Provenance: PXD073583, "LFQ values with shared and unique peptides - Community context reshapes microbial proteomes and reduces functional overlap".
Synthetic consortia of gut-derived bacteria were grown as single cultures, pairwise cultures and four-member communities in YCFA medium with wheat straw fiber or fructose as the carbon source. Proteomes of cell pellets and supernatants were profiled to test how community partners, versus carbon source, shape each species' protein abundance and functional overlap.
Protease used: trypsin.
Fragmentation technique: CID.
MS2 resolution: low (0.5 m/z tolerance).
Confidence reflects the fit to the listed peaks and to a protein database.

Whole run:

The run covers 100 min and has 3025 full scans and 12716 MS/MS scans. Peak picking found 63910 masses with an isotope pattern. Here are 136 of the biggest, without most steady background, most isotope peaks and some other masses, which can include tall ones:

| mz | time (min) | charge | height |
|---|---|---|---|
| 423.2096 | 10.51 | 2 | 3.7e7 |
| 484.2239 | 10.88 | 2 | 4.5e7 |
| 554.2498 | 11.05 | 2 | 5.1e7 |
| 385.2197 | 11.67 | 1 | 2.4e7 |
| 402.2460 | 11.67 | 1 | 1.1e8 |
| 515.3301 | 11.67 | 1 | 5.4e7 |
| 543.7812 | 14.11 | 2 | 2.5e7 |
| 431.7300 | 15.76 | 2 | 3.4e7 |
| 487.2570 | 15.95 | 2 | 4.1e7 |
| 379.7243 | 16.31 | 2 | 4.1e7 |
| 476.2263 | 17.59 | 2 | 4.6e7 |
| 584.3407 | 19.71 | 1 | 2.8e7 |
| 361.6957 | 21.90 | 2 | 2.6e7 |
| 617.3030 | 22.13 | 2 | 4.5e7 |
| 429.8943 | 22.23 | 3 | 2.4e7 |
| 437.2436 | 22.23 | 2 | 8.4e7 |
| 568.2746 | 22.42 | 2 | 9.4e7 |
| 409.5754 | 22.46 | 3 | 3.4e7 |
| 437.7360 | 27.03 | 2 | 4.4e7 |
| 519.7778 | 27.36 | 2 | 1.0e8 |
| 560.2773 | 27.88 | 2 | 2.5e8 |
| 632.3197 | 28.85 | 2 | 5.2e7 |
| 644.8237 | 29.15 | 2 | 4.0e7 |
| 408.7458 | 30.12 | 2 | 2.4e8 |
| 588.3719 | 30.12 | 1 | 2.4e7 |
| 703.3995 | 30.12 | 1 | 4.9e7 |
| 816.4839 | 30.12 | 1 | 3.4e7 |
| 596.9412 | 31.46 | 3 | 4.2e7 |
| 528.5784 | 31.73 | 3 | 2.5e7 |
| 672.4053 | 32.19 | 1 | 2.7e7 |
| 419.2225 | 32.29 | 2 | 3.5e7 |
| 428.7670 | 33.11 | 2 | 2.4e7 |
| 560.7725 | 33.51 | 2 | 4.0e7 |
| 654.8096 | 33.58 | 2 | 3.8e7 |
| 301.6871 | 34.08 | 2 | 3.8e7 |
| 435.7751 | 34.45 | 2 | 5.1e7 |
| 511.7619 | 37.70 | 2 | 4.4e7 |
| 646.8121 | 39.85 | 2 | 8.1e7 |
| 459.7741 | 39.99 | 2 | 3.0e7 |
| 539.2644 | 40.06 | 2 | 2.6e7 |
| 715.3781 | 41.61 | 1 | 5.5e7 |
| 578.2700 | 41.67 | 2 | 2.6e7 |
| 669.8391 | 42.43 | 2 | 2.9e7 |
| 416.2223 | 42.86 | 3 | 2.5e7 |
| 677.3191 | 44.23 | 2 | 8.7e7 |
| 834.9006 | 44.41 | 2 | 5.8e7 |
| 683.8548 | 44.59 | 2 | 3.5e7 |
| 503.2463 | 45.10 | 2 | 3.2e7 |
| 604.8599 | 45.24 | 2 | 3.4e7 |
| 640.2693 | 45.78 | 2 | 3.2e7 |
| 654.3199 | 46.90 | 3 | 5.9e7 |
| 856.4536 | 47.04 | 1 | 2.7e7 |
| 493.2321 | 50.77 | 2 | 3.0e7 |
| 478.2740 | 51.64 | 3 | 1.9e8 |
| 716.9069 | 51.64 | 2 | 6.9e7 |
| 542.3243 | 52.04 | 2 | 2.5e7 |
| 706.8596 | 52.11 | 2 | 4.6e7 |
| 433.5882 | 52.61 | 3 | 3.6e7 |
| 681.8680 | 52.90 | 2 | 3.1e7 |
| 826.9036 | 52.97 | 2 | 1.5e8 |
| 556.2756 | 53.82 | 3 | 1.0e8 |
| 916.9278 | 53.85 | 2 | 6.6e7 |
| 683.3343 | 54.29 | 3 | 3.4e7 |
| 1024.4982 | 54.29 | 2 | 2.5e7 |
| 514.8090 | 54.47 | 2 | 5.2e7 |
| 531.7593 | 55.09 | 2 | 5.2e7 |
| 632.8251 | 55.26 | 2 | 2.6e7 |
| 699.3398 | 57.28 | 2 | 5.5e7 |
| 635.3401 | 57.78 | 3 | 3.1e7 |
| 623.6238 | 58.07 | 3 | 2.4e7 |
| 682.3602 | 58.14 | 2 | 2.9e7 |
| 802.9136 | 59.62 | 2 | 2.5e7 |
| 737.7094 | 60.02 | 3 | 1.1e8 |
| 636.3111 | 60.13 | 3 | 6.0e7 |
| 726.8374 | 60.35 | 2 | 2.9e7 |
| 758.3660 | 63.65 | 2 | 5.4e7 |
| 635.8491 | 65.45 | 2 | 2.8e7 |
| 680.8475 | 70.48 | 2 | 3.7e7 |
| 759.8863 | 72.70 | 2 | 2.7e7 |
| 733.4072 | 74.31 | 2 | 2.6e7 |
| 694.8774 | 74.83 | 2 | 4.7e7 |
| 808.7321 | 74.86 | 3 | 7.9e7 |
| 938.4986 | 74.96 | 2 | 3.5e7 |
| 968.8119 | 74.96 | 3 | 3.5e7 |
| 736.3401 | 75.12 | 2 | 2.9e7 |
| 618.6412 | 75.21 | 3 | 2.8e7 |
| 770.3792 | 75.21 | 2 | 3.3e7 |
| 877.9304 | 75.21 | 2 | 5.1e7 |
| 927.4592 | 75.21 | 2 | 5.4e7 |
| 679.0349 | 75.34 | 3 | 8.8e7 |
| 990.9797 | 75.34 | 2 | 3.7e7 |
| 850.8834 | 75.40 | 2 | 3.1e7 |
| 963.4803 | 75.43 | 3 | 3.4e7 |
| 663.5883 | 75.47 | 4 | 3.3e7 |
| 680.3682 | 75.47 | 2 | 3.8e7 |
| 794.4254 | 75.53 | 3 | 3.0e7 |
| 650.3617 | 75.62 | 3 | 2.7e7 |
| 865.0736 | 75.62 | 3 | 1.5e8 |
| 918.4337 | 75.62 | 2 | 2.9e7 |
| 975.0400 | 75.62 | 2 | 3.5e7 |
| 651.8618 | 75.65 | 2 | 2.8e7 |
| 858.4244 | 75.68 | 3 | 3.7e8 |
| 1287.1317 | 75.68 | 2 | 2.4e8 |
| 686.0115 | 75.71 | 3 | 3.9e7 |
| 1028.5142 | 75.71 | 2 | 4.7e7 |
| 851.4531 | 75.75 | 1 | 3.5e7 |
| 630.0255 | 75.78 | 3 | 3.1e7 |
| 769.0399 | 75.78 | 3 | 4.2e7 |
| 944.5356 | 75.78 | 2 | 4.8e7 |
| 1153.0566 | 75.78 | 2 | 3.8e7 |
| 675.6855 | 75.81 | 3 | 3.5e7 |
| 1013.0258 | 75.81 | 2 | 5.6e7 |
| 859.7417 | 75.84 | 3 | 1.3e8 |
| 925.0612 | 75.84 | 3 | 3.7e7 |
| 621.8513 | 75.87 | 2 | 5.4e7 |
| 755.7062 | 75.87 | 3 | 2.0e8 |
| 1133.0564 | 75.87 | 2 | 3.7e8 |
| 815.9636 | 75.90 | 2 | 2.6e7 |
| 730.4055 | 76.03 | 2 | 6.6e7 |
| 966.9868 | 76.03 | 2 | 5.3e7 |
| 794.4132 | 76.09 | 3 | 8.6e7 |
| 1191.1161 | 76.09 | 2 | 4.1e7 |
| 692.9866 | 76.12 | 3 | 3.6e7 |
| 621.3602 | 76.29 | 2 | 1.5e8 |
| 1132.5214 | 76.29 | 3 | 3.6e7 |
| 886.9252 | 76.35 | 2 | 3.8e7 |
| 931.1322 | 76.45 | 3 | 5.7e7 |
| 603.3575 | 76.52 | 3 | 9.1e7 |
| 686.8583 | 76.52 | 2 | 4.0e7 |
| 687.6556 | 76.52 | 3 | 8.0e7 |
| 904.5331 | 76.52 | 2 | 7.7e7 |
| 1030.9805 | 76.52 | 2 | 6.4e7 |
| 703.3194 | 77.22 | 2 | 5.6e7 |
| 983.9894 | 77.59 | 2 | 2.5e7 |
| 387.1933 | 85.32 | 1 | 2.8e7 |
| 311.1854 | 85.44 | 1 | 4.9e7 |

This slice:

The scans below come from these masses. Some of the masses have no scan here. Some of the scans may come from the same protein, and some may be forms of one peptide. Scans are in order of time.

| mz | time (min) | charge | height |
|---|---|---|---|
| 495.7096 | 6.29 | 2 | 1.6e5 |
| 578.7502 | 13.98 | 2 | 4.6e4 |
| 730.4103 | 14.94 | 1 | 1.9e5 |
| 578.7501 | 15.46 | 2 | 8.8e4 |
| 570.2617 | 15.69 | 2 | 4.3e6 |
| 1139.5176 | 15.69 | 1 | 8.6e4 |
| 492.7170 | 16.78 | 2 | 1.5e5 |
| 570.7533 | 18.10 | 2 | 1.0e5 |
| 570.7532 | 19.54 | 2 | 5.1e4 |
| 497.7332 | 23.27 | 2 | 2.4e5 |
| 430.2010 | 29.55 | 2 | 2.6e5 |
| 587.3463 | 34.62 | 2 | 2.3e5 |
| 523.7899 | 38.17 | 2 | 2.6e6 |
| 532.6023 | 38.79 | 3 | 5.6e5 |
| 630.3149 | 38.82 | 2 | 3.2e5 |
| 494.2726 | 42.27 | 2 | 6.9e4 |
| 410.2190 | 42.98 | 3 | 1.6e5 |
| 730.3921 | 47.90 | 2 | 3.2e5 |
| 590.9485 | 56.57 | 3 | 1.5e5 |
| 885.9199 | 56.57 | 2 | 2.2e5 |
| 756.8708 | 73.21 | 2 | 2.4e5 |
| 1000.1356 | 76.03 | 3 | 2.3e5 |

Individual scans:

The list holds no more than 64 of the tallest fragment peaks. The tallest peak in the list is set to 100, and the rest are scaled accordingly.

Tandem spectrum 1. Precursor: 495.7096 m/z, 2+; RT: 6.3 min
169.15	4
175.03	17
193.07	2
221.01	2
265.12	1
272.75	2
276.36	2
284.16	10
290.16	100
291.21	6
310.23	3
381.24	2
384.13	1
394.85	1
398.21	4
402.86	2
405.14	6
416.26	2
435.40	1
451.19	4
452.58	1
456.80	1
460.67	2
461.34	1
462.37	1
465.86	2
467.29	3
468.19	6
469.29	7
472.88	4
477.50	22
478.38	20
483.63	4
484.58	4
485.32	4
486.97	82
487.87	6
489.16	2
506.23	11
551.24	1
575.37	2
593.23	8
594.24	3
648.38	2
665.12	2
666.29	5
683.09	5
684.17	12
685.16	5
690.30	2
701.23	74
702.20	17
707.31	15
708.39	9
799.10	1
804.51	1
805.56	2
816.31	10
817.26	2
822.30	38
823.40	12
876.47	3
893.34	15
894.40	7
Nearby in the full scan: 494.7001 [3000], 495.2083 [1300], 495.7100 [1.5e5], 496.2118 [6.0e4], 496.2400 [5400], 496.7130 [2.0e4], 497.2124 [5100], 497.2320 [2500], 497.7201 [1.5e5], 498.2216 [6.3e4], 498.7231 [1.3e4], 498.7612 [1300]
Top hit: not identified

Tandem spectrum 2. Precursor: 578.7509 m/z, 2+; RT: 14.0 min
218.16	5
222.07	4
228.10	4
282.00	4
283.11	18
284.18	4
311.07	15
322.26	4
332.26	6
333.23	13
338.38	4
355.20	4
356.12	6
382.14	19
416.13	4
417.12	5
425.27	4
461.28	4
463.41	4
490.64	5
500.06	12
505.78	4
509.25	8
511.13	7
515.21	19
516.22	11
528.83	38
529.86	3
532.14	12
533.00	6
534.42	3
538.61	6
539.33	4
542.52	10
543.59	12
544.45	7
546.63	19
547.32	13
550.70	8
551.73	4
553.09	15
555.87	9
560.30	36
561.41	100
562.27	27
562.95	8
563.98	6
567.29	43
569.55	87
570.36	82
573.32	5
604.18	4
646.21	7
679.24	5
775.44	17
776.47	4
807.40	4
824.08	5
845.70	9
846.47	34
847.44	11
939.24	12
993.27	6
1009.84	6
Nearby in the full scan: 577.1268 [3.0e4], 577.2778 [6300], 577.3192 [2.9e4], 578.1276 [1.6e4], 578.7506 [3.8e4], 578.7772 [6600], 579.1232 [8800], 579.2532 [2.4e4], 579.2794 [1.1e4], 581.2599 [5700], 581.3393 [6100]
Top hit: M[Oxidation]YAENAQN[Deamidated]AK
Match confidence: fairly high, 90%
Next best: M[Oxidation]YAENAQ[Deamidated]NAK [very low, 5%]
Peak assignments (top candidate): 218.16 = y2, 283.11 = a2, 311.07 = b2, 333.23 = y3, 382.14 = b3, 461.28 = y4, 511.13 = b4, 515.21 = y5-NH3, 532.14 = y5, 569.55 = precursor-H2O 2+, 646.21 = y6, 679.24 = b6-NH3, 775.44 = y7, 776.47 = y7 13C, 807.40 = b7-NH3, 846.47 = y8, 847.44 = y8 13C, 939.24 = b8, 993.27 = b9-NH3

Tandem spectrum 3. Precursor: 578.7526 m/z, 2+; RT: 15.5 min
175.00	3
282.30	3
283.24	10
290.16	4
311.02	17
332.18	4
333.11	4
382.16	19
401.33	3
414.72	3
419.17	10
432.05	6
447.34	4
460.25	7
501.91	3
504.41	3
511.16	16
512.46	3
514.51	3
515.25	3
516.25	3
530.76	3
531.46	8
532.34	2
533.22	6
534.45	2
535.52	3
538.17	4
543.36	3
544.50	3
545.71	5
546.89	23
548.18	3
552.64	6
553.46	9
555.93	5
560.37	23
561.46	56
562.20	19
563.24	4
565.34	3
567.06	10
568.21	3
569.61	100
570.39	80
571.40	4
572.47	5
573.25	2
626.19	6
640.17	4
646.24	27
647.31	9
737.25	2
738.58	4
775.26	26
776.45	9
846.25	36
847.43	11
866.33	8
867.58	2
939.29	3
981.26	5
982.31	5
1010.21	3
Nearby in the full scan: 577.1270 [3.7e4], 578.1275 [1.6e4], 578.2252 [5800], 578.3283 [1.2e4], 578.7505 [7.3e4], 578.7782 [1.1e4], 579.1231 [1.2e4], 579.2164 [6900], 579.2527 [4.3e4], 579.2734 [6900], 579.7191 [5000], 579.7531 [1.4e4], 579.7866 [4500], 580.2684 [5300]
Same precursor as scan 2. A modification may sit on another residue here, which would move the fragments between the two sites. Shared peaks include scan 2's b2, b3, b4, b8, y6, y7 and y8.
Top hit: M[Oxidation]YAEN[Deamidated]AQNAK
Match confidence: fairly high, 95%
Peak assignments: 311.02 = b2, 332.18 = y3, 382.16 = b3, 460.25 = y4, 511.16 = b4, 531.46 = y5, 532.34 = y5 13C, 569.61 = precursor-H2O 2+, 626.19 = b5, 646.24 = y6, 647.31 = y6 13C, 775.26 = y7, 776.45 = y7 13C, 846.25 = y8, 847.43 = y8 13C, 939.29 = b8

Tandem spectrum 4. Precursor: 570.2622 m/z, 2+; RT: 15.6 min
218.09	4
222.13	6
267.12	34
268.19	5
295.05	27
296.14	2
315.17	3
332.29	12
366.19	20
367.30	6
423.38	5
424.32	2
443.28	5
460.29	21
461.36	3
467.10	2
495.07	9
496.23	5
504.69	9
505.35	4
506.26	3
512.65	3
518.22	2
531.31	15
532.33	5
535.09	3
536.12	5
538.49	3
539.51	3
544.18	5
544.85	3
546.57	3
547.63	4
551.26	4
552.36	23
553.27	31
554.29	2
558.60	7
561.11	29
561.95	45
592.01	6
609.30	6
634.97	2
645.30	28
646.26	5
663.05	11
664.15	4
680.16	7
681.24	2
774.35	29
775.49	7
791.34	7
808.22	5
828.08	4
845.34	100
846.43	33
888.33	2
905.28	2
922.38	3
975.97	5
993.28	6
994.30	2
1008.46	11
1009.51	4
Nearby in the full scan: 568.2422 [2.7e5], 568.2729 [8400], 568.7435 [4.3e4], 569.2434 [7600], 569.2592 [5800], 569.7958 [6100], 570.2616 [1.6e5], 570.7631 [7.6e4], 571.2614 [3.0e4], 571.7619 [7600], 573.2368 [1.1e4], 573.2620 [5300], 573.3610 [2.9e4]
Compared with scan 3, this peptide measures about 16.98 Da lighter. The peaks in common include scan 3's y3, y4 and y5. Shifted by that mass: scan 3's b5 to 609.30, b8 to 922.38.
Top hit: MYAENAQNAK
Match confidence: high, 99%
Peak assignments: 218.09 = y2, 267.12 = a2, 295.05 = b2, 315.17 = y3-NH3, 332.29 = y3, 366.19 = b3, 367.30 = b3 13C, 423.38 = y8 2+, 443.28 = y4-NH3, 460.29 = y4, 461.36 = y4 13C, 495.07 = b4, 504.69 = y9 2+, 531.31 = y5, 532.33 = y5 13C, 561.11 = precursor-H2O 2+, 609.30 = b5, 645.30 = y6, 646.26 = y6 13C, 663.05 = b6-NH3, 664.15 = b6-NH3 13C, 680.16 = b6, 681.24 = b6 13C, 774.35 = y7, 775.49 = y7 13C, 791.34 = b7-NH3, 808.22 = b7, 845.34 = y8, 846.43 = y8 13C, 922.38 = b8, 993.28 = b9, 994.30 = b9 13C, 1008.46 = y9, 1009.51 = y9 13C

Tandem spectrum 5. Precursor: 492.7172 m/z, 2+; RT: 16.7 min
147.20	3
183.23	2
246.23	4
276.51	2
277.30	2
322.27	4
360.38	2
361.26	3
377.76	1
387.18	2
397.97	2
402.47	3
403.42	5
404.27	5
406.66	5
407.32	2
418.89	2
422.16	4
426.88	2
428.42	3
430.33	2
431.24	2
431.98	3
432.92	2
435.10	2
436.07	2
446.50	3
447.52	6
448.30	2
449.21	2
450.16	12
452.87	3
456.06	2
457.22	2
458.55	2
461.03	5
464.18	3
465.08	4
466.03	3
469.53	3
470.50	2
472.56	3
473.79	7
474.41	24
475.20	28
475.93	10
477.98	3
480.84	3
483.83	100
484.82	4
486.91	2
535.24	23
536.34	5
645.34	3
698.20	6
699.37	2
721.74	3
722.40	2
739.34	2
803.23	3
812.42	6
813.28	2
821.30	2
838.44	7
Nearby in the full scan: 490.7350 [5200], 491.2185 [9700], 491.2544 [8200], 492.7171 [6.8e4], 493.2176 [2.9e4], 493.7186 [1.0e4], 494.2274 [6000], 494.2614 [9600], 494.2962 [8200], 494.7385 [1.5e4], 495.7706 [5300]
Top hit: GDNYSSDVK
Match confidence: high, 99%
Peak assignments: 147.20 = y1, 246.23 = y2, 361.26 = y3, 422.16 = a4, 430.33 = y4-H2O, 450.16 = b4, 464.18 = y8 2+, 483.83 = precursor-H2O 2+, 535.24 = y5, 536.34 = y5 13C, 739.34 = b7, 812.42 = y7, 813.28 = y7 13C, 821.30 = b8-NH3, 838.44 = b8

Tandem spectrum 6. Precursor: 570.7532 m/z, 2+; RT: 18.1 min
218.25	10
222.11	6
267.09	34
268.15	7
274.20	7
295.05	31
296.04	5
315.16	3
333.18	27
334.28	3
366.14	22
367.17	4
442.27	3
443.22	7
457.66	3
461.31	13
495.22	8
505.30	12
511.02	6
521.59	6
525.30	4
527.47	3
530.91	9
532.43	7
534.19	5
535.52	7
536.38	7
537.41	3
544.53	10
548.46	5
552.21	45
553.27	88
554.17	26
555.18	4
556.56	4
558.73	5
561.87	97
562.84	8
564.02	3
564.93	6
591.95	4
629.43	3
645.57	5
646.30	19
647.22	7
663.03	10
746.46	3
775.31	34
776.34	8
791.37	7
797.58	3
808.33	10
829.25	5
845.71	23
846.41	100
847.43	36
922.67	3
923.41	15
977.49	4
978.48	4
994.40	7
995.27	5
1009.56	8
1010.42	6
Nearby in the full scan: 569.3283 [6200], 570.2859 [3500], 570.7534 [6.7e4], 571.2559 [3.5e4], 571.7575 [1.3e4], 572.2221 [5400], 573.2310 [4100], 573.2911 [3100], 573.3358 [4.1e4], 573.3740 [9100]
Relative to scan 4, the neutral mass is about 0.98 Da heavier. Shared peaks include scan 4's b2, b3, b4, b7 and y2.
Top hit: MYAENAQN[Deamidated]AK
Match confidence: high, 98%
Peak assignments: 218.25 = y2, 267.09 = a2, 295.05 = b2, 315.16 = y3-H2O, 333.18 = y3, 366.14 = b3, 367.17 = b3 13C, 443.22 = y4-H2O, 461.31 = y4, 495.22 = b4, 505.30 = y9 2+, 532.43 = y5, 561.87 = precursor-H2O 2+, 646.30 = y6, 647.22 = y6 13C, 775.31 = y7, 776.34 = y7 13C, 791.37 = b7-NH3, 808.33 = b7, 846.41 = y8, 847.43 = y8 13C, 923.41 = b8, 994.40 = b9, 995.27 = b9 13C, 1009.56 = y9, 1010.42 = y9 13C

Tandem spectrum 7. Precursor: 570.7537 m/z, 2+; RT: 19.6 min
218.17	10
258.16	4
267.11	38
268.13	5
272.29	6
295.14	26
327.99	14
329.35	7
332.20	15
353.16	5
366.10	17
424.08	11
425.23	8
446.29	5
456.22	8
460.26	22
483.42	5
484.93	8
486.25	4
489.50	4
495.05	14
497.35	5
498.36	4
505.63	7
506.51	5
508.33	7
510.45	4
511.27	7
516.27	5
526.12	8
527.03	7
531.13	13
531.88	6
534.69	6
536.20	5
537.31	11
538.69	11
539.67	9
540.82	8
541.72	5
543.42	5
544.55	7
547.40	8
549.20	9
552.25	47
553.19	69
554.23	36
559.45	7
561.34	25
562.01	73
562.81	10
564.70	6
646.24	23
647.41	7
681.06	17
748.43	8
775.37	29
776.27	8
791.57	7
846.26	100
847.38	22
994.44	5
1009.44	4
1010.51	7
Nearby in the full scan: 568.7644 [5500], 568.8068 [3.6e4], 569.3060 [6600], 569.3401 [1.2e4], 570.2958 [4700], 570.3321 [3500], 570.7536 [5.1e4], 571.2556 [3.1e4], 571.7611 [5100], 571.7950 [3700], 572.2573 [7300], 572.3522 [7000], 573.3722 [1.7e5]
The same precursor as scan 6, but 2 min later. A modification may sit on another residue here, which would move the fragments between the two sites. The peaks in common include that scan's b3, b4, b9, y2, y6, y7, y8 and y9.
Top hit: MYAEN[Deamidated]AQNAK
Match confidence: high, 98%
Peak assignments: 218.17 = y2, 267.11 = a2, 295.14 = b2, 332.20 = y3, 366.10 = b3, 424.08 = y8 2+, 460.26 = y4, 495.05 = b4, 531.13 = y5, 562.01 = precursor-H2O 2+, 646.24 = y6, 647.41 = y6 13C, 681.06 = b6, 775.37 = y7, 776.27 = y7 13C, 846.26 = y8, 847.38 = y8 13C, 994.44 = b9, 1009.44 = y9

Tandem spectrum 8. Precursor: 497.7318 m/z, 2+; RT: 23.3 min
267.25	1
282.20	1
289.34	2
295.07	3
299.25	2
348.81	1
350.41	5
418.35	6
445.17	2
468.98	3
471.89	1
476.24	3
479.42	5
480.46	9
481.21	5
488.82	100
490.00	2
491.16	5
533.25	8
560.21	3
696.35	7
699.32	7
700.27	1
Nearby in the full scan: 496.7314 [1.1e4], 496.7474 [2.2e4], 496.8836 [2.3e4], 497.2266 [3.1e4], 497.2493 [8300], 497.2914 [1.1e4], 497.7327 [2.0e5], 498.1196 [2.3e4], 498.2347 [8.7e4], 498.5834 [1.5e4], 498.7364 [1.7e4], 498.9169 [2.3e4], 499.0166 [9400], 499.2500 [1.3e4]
Top hit: QGIYDENR
Match confidence: high, 98%
Peak assignments: 282.20 = b3-NH3, 289.34 = y2, 299.25 = b3, 418.35 = y3, 488.82 = precursor-H2O 2+, 533.25 = y4, 560.21 = b5-NH3, 696.35 = y5

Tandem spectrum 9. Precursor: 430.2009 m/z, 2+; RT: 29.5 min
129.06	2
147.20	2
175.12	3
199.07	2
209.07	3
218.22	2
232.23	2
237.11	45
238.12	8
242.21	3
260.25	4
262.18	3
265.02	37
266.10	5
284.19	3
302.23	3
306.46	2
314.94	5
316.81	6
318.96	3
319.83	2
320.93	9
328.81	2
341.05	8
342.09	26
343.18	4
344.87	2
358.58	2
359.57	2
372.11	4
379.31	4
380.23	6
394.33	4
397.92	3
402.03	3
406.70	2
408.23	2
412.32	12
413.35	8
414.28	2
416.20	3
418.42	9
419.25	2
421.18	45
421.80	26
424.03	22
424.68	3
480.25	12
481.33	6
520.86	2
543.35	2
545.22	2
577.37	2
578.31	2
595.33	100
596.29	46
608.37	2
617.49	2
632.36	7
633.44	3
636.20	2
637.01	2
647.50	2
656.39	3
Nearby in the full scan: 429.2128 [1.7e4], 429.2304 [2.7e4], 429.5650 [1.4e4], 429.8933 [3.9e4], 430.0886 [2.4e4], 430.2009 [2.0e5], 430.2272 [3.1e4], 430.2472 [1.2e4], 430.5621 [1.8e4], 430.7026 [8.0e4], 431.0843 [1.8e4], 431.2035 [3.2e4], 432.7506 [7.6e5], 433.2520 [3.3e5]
Top hit: TYDTFGR
Match confidence: fairly high, 95%
Peak assignments: 175.12 = y1, 232.23 = y2, 237.11 = a2, 265.02 = b2, 379.31 = y3, 380.23 = b3, 421.18 = precursor-H2O 2+, 480.25 = y4, 577.37 = y5-H2O, 595.33 = y5, 596.29 = y5 13C

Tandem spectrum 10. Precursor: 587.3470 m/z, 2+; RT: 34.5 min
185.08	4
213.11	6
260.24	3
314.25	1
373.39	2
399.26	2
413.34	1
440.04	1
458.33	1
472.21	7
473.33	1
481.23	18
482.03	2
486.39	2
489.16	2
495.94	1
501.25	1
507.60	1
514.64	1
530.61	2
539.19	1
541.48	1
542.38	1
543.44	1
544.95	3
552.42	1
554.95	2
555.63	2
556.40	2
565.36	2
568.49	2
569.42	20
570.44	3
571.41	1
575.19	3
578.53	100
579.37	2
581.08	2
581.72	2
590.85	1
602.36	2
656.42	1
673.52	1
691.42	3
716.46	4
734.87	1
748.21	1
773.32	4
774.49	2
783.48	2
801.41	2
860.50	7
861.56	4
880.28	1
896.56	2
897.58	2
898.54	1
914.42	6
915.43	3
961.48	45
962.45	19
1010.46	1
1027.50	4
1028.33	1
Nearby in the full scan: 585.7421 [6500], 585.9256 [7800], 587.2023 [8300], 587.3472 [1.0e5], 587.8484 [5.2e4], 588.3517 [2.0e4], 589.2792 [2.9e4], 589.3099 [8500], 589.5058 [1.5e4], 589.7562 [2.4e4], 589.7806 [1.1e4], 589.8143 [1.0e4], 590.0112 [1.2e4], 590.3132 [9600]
Top hit: LVTSGNTGAILK
Match confidence: high, 99%
Peak assignments: 185.08 = a2, 213.11 = b2, 260.24 = y2, 481.23 = y10 2+, 578.53 = precursor-H2O 2+, 716.46 = y7, 860.50 = y9, 861.56 = y9 13C, 914.42 = b10, 915.43 = b10 13C, 961.48 = y10, 962.45 = y10 13C, 1027.50 = b11, 1028.33 = b11 13C

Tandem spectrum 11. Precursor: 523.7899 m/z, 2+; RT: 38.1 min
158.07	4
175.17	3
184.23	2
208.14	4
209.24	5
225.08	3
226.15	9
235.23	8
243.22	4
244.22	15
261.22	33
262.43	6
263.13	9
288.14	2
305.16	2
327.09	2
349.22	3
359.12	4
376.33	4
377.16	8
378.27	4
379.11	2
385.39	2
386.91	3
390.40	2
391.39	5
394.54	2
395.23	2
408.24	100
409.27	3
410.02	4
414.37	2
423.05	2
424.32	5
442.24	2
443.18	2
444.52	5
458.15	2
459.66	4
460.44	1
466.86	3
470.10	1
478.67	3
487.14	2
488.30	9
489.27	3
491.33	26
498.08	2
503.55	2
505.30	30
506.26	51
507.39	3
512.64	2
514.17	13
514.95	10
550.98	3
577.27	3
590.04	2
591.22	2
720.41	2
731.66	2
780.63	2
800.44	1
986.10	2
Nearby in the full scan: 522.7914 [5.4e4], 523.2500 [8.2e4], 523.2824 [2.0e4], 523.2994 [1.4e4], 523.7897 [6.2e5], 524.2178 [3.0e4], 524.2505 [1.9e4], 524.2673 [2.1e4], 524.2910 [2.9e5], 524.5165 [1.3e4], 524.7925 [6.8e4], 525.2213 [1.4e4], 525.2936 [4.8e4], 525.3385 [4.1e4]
Top hit: not identified

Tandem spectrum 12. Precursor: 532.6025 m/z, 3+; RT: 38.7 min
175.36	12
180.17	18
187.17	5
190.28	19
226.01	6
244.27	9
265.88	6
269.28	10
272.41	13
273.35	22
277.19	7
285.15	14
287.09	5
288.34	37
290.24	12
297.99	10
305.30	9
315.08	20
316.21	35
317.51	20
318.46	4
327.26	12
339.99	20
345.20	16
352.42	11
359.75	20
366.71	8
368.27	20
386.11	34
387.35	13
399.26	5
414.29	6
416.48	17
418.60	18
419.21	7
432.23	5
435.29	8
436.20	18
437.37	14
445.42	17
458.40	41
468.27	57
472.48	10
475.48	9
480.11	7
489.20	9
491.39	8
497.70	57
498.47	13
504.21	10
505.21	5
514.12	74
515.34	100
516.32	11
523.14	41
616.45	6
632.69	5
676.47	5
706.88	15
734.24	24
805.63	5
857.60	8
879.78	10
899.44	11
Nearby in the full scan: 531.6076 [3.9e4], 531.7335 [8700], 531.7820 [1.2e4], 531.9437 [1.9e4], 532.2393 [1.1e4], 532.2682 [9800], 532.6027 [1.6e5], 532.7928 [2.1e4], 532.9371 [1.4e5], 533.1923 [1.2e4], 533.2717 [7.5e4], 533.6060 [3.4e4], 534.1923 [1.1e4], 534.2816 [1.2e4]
Top hit: unknown

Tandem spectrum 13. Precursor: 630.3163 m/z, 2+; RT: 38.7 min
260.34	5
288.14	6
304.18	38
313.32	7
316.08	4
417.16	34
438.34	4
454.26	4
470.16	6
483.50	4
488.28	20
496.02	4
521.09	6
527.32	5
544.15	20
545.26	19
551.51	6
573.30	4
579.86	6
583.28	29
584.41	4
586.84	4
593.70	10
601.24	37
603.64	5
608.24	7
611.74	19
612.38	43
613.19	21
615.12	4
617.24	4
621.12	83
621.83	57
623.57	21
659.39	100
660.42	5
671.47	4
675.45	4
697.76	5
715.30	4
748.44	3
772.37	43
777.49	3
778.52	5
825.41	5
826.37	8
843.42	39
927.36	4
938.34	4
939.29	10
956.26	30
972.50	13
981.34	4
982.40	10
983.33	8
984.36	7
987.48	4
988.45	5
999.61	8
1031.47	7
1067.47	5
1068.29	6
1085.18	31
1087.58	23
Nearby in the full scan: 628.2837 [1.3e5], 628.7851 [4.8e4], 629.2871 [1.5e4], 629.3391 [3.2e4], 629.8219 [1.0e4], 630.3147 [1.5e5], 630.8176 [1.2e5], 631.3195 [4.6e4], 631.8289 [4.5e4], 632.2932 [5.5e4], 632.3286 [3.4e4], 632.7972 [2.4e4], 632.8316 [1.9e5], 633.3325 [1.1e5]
Top hit: TADEALNQIER
Match confidence: high, 99%
Peak assignments: 288.14 = b3, 304.18 = y2, 417.16 = b4 or y3, 470.16 = b5-H2O, 488.28 = b5, 527.32 = y4-H2O, 544.15 = y9 2+, 545.26 = y4, 573.30 = a6, 579.86 = y10 2+, 583.28 = b6-H2O, 584.41 = b6-H2O 13C, 601.24 = b6, 621.12 = precursor-H2O 2+, 659.39 = y5, 660.42 = y5 13C, 715.30 = b7, 772.37 = y6, 826.37 = b8-NH3, 843.42 = y7, 938.34 = b9-H2O, 972.50 = y8, 1067.47 = b10-H2O, 1087.58 = y9

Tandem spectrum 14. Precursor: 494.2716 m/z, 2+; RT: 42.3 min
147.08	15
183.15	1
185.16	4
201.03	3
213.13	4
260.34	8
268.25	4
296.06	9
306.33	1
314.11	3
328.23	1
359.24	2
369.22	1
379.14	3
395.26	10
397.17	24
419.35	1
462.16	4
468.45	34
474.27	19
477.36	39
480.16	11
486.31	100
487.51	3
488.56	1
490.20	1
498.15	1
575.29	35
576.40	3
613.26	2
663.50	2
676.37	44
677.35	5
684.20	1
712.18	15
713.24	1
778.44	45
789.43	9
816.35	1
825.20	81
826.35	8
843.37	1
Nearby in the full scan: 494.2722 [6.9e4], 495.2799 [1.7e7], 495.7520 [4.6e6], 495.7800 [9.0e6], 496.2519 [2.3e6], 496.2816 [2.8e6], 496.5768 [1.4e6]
Top hit: no peptide assigned

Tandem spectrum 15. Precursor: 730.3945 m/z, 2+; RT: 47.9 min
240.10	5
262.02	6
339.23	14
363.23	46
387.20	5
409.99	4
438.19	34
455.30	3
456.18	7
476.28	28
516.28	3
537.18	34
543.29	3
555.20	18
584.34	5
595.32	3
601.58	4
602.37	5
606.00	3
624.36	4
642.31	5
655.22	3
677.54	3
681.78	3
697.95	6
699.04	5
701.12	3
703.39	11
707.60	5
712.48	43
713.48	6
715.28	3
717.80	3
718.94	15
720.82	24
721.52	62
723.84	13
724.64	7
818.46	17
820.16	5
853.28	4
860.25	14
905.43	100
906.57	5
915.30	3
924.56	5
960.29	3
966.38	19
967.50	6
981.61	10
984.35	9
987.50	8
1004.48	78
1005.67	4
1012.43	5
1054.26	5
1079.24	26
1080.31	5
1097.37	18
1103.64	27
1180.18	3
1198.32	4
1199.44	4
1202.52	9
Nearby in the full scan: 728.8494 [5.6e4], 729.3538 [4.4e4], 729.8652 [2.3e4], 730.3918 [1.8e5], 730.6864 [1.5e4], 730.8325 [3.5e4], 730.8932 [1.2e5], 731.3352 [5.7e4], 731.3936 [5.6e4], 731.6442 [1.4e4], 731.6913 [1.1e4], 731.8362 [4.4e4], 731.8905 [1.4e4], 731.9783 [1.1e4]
Top hit: EQVVVSDNIITSR
Match confidence: high, 99%
Peak assignments: 240.10 = b2-H2O, 262.02 = y2, 339.23 = b3-H2O, 363.23 = y3, 438.19 = b4-H2O, 456.18 = b4, 476.28 = y4, 537.18 = b5-H2O, 555.20 = b5, 624.36 = b6-H2O, 642.31 = b6, 703.39 = y6, 721.52 = precursor-H2O 2+, 818.46 = y7, 853.28 = b8-H2O, 905.43 = y8, 906.57 = y8 13C, 966.38 = b9-H2O, 984.35 = b9, 987.50 = y9-NH3, 1004.48 = y9, 1005.67 = y9 13C, 1097.37 = b10, 1103.64 = y10, 1202.52 = y11

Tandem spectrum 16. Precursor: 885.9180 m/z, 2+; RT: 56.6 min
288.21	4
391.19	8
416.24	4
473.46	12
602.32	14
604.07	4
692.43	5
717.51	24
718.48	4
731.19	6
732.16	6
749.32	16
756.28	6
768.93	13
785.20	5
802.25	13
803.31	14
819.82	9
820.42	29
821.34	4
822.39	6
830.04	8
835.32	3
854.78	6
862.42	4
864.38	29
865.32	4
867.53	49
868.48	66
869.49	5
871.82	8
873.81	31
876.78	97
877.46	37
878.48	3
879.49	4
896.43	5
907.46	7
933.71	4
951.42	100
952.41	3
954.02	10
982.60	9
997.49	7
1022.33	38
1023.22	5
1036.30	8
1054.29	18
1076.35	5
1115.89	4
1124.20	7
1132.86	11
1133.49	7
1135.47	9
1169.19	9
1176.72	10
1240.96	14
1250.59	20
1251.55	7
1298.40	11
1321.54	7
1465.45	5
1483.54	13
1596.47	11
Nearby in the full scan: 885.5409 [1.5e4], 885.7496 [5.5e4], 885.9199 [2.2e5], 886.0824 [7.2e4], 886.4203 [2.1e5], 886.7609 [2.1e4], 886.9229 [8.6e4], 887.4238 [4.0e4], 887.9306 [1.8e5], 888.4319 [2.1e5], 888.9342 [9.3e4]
Top hit: AYTNADLASFDEGQLR
Match confidence: high, 99%
Peak assignments: 288.21 = y2, 416.24 = y3, 473.46 = y4, 602.32 = y5, 717.51 = y6, 731.19 = b7-H2O, 749.32 = b7, 768.93 = y14 2+, 802.25 = b8-H2O, 803.31 = b8-NH3, 820.42 = b8, 821.34 = b8 13C, 864.38 = y7, 865.32 = y7 13C, 876.78 = precursor-H2O 2+, 879.49 = a9, 907.46 = b9, 951.42 = y8, 952.41 = y8 13C, 1022.33 = y9, 1023.22 = y9 13C, 1036.30 = b10-H2O, 1054.29 = b10, 1135.47 = y10, 1250.59 = y11, 1251.55 = y11 13C, 1298.40 = b12, 1321.54 = y12, 1465.45 = b14-H2O, 1483.54 = b14, 1596.47 = b15

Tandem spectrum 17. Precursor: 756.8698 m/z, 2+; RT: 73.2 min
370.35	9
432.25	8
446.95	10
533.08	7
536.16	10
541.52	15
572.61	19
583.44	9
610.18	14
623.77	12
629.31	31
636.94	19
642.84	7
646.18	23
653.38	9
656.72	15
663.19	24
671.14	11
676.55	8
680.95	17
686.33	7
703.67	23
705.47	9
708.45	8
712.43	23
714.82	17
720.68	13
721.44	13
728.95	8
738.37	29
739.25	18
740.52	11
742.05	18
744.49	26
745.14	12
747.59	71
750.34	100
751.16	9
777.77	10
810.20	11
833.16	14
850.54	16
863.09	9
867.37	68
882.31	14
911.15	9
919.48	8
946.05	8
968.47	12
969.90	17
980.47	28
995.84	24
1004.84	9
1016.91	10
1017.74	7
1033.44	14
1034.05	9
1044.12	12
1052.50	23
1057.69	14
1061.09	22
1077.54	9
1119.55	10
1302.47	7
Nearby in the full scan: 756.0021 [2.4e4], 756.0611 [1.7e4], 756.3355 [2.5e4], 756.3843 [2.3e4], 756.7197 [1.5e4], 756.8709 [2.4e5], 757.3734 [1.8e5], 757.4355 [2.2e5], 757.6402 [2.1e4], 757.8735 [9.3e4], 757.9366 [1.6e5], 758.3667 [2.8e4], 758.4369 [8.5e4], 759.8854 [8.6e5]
Top hit: SLFNALGFTEEER
Match confidence: high, 99%
Peak assignments: 533.08 = b5, 583.44 = y10 2+, 629.31 = b6-NH3, 646.18 = b6 or y5-NH3, 663.19 = y5, 686.33 = b7-NH3, 747.59 = precursor-H2O 2+, 810.20 = y6, 850.54 = b8, 867.37 = y7, 980.47 = y8, 1033.44 = y9-H2O

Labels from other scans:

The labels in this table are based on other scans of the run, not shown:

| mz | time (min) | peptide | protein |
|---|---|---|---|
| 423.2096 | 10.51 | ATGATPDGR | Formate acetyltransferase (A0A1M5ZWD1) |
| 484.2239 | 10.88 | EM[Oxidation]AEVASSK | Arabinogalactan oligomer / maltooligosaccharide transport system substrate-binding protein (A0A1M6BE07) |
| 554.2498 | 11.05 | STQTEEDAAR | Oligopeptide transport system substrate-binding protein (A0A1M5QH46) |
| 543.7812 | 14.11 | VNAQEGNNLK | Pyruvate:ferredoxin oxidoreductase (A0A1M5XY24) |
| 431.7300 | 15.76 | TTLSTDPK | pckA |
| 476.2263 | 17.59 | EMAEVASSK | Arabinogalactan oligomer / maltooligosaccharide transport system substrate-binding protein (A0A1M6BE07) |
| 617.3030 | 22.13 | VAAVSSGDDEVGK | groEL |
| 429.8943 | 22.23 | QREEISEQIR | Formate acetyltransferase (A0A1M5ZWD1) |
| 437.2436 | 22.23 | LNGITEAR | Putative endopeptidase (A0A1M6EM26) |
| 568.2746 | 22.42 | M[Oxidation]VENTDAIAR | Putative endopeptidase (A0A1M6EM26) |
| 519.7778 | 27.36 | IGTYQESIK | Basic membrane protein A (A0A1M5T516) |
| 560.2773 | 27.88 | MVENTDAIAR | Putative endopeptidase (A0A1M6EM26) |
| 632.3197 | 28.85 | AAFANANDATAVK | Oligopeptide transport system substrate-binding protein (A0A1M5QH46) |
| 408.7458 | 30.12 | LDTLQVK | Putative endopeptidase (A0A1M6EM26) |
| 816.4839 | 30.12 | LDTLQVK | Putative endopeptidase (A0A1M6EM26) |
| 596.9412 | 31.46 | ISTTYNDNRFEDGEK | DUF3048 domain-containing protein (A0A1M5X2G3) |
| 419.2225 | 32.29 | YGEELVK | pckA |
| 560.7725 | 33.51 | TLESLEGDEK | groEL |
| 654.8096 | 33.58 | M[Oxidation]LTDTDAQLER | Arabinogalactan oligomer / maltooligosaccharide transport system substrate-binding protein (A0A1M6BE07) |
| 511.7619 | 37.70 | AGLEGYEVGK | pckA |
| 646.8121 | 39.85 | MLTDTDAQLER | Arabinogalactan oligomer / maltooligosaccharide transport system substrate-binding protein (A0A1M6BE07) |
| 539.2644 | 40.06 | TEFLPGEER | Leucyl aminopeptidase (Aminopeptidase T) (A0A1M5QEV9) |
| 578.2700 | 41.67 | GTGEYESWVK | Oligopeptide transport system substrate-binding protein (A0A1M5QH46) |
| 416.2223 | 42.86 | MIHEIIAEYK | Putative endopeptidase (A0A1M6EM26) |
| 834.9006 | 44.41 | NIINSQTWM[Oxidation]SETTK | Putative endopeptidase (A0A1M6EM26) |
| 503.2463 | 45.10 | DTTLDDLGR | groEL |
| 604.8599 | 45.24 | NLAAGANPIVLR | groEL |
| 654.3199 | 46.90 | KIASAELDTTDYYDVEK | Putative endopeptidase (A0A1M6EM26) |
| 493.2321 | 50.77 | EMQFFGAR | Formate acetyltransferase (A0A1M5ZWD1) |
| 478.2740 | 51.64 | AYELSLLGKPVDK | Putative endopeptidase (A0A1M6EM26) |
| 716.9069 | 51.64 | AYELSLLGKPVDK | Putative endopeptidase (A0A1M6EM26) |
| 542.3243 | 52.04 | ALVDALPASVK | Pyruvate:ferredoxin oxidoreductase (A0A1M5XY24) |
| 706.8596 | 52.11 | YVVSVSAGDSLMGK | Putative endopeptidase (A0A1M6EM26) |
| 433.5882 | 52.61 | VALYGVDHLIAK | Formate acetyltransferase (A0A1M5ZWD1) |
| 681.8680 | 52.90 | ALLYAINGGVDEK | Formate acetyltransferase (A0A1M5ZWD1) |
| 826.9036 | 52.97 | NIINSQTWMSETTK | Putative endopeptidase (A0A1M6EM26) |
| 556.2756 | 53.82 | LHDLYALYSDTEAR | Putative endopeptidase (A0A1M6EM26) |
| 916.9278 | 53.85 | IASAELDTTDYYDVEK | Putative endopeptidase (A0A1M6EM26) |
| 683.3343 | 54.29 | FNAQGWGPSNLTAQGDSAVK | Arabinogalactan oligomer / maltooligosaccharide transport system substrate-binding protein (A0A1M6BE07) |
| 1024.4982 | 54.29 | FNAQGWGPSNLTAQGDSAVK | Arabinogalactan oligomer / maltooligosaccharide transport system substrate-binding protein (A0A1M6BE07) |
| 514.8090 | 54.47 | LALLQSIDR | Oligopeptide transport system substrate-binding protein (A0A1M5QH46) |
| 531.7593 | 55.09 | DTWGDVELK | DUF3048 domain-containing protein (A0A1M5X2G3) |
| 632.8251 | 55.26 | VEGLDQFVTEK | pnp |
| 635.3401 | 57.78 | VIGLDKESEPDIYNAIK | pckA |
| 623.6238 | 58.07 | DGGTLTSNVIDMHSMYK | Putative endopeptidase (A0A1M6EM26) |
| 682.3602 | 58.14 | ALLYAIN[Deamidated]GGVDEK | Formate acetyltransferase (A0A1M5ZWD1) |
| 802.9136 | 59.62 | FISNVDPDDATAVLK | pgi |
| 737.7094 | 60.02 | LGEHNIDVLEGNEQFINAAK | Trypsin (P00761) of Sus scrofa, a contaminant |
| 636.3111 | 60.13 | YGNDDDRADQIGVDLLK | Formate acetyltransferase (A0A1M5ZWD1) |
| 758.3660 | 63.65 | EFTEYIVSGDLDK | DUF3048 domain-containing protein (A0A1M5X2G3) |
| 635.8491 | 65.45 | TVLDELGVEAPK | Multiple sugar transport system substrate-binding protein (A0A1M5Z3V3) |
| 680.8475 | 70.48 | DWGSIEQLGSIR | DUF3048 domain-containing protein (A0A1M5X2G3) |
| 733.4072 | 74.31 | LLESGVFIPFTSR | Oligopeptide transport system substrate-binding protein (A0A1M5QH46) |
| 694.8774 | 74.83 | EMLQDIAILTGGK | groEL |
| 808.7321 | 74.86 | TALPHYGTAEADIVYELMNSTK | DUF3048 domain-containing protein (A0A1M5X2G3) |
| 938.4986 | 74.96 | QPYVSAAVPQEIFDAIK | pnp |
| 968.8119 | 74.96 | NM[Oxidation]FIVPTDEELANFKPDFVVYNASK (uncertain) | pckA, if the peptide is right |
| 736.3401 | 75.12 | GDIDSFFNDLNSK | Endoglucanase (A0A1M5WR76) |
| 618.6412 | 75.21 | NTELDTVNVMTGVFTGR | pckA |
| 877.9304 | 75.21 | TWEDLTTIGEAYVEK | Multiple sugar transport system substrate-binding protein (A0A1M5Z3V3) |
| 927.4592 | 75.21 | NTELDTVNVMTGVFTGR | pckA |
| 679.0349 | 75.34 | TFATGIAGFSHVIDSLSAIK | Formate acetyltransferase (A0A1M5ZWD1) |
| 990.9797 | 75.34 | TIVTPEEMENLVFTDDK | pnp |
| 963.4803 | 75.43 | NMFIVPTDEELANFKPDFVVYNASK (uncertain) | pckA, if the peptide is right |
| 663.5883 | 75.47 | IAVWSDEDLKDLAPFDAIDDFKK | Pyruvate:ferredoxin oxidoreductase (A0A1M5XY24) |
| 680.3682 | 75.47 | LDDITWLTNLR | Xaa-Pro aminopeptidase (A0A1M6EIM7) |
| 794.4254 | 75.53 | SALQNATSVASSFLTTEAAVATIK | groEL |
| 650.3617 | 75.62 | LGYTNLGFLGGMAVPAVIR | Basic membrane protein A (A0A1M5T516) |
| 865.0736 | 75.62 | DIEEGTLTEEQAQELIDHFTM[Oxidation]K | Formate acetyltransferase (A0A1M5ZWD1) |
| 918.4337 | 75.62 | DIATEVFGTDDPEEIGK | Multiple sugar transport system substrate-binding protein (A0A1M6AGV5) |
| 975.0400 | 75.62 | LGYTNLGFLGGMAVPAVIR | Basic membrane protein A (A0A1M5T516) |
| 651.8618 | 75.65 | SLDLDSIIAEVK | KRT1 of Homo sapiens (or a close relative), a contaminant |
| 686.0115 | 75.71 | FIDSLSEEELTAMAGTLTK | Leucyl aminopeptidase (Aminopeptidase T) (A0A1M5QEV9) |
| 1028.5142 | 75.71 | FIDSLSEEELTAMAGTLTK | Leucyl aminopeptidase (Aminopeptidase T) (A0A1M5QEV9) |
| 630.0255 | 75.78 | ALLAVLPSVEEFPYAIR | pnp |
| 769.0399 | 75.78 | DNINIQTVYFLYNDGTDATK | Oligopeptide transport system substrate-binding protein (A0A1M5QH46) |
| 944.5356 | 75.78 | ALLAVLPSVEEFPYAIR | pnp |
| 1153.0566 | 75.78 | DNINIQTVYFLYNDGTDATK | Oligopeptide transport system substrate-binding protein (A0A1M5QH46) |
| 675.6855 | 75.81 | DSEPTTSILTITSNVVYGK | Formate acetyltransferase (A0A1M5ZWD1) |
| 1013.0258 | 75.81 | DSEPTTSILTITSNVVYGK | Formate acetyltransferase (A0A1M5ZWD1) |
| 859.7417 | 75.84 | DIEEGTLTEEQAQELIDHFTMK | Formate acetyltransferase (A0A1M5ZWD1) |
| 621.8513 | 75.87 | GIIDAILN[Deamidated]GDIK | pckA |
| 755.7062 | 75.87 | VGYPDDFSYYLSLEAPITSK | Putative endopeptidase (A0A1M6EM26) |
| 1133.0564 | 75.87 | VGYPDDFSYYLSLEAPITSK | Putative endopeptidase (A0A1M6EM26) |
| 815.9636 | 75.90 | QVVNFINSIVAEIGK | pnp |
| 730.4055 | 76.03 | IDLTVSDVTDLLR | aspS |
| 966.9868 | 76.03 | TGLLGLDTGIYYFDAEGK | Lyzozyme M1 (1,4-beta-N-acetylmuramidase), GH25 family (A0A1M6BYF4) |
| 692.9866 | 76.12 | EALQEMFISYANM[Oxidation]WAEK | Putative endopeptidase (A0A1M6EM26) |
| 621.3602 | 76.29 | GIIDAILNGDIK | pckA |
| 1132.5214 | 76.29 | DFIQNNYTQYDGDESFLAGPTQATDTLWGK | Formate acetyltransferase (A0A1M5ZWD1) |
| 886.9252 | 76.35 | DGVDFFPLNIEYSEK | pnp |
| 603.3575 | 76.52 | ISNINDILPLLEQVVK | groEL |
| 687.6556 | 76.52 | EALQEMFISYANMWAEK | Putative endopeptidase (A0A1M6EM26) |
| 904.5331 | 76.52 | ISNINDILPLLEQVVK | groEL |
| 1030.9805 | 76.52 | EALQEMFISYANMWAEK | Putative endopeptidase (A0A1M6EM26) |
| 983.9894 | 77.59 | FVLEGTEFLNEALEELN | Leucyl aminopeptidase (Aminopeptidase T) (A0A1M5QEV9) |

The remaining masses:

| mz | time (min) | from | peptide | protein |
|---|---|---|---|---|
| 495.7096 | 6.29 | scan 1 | unknown | - |
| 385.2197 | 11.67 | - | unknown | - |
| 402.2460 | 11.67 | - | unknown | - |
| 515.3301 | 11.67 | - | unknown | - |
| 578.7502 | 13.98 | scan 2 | M[Oxidation]YAENAQN[Deamidated]AK (site uncertain) | Pyruvate:ferredoxin oxidoreductase (A0A1M5XY24) |
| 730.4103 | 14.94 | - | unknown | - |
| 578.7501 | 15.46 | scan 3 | M[Oxidation]YAEN[Deamidated]AQNAK | Pyruvate:ferredoxin oxidoreductase (A0A1M5XY24) |
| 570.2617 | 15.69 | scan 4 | MYAENAQNAK | Pyruvate:ferredoxin oxidoreductase (A0A1M5XY24) |
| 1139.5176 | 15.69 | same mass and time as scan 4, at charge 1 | MYAENAQNAK | Pyruvate:ferredoxin oxidoreductase (A0A1M5XY24) |
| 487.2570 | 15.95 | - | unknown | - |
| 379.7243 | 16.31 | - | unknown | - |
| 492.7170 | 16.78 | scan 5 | GDNYSSDVK | Putative peptidoglycan binding domain-containing protein (A0A1M5W6M1) |
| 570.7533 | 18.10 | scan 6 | MYAENAQN[Deamidated]AK | Pyruvate:ferredoxin oxidoreductase (A0A1M5XY24) |
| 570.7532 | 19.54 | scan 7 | MYAEN[Deamidated]AQNAK | Pyruvate:ferredoxin oxidoreductase (A0A1M5XY24) |
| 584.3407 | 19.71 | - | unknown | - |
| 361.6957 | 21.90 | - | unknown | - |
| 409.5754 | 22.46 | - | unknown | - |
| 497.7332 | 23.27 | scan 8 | QGIYDENR | PD-(D/E)XK nuclease superfamily protein (A0A1M5ZEB1) |
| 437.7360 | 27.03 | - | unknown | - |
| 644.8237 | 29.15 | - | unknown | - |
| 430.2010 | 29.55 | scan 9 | TYDTFGR | Putative peptidoglycan binding domain-containing protein (A0A1M5W6M1) |
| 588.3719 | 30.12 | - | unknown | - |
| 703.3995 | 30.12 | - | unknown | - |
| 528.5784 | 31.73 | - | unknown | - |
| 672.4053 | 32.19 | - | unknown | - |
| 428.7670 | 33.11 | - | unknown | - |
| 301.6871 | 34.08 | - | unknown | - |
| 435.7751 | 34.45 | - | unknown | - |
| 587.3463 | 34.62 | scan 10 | LVTSGNTGAILK | ilvD |
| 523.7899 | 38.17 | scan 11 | unknown | - |
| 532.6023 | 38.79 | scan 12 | unknown | - |
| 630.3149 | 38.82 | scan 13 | TADEALNQIER | PD-(D/E)XK nuclease superfamily protein (A0A1M5ZEB1) |
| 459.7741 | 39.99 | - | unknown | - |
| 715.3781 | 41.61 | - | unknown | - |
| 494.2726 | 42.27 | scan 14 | unknown | - |
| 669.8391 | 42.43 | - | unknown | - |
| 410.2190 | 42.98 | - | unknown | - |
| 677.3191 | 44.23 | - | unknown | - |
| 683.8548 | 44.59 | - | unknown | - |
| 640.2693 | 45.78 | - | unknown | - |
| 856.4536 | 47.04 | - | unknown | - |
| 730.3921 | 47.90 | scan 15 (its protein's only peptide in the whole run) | EQVVVSDNIITSR | 4-methyl-5(B-hydroxyethyl)-thiazole monophosphate biosynthesis (A0A1M5WDL4) (rests on one peptide) |
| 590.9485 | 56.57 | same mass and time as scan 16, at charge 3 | AYTNADLASFDEGQLR | Putative peptidoglycan binding domain-containing protein (A0A1M5W6M1) |
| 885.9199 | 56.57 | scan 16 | AYTNADLASFDEGQLR | Putative peptidoglycan binding domain-containing protein (A0A1M5W6M1) |
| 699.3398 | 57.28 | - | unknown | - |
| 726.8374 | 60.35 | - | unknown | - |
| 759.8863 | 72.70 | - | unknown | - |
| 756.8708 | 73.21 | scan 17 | SLFNALGFTEEER | ilvD |
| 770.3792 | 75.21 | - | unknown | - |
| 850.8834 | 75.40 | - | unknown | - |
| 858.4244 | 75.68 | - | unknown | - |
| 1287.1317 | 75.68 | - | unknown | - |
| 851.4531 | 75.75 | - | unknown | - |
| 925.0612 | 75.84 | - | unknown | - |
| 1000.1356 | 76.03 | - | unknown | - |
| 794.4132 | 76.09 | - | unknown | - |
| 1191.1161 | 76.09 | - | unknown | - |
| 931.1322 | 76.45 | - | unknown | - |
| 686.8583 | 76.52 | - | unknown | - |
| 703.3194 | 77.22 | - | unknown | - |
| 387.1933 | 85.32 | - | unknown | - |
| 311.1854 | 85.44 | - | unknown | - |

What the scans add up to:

- Scans 5, 9 and 16: 3 peptides of Putative peptidoglycan binding domain-containing protein (SAMN02745229_00918, A0A1M5W6M1, Butyrivibrio fibrisolvens). These scans cover residues 110-125, 266-272 and 389-397 of its 522 residues.
- Scans 8 and 13: 2 peptides of PD-(D/E)XK nuclease superfamily protein (SAMN02745229_02195, A0A1M5ZEB1, Butyrivibrio fibrisolvens). These scans cover residues 245-252 and 504-514 of its 554 residues.
- Scans 10 and 17: 2 peptides of Dihydroxy-acid dehydratase (ilvD, A0A1M5PMW5, Butyrivibrio fibrisolvens). These scans cover residues 17-29 and 541-552 of its 557 residues.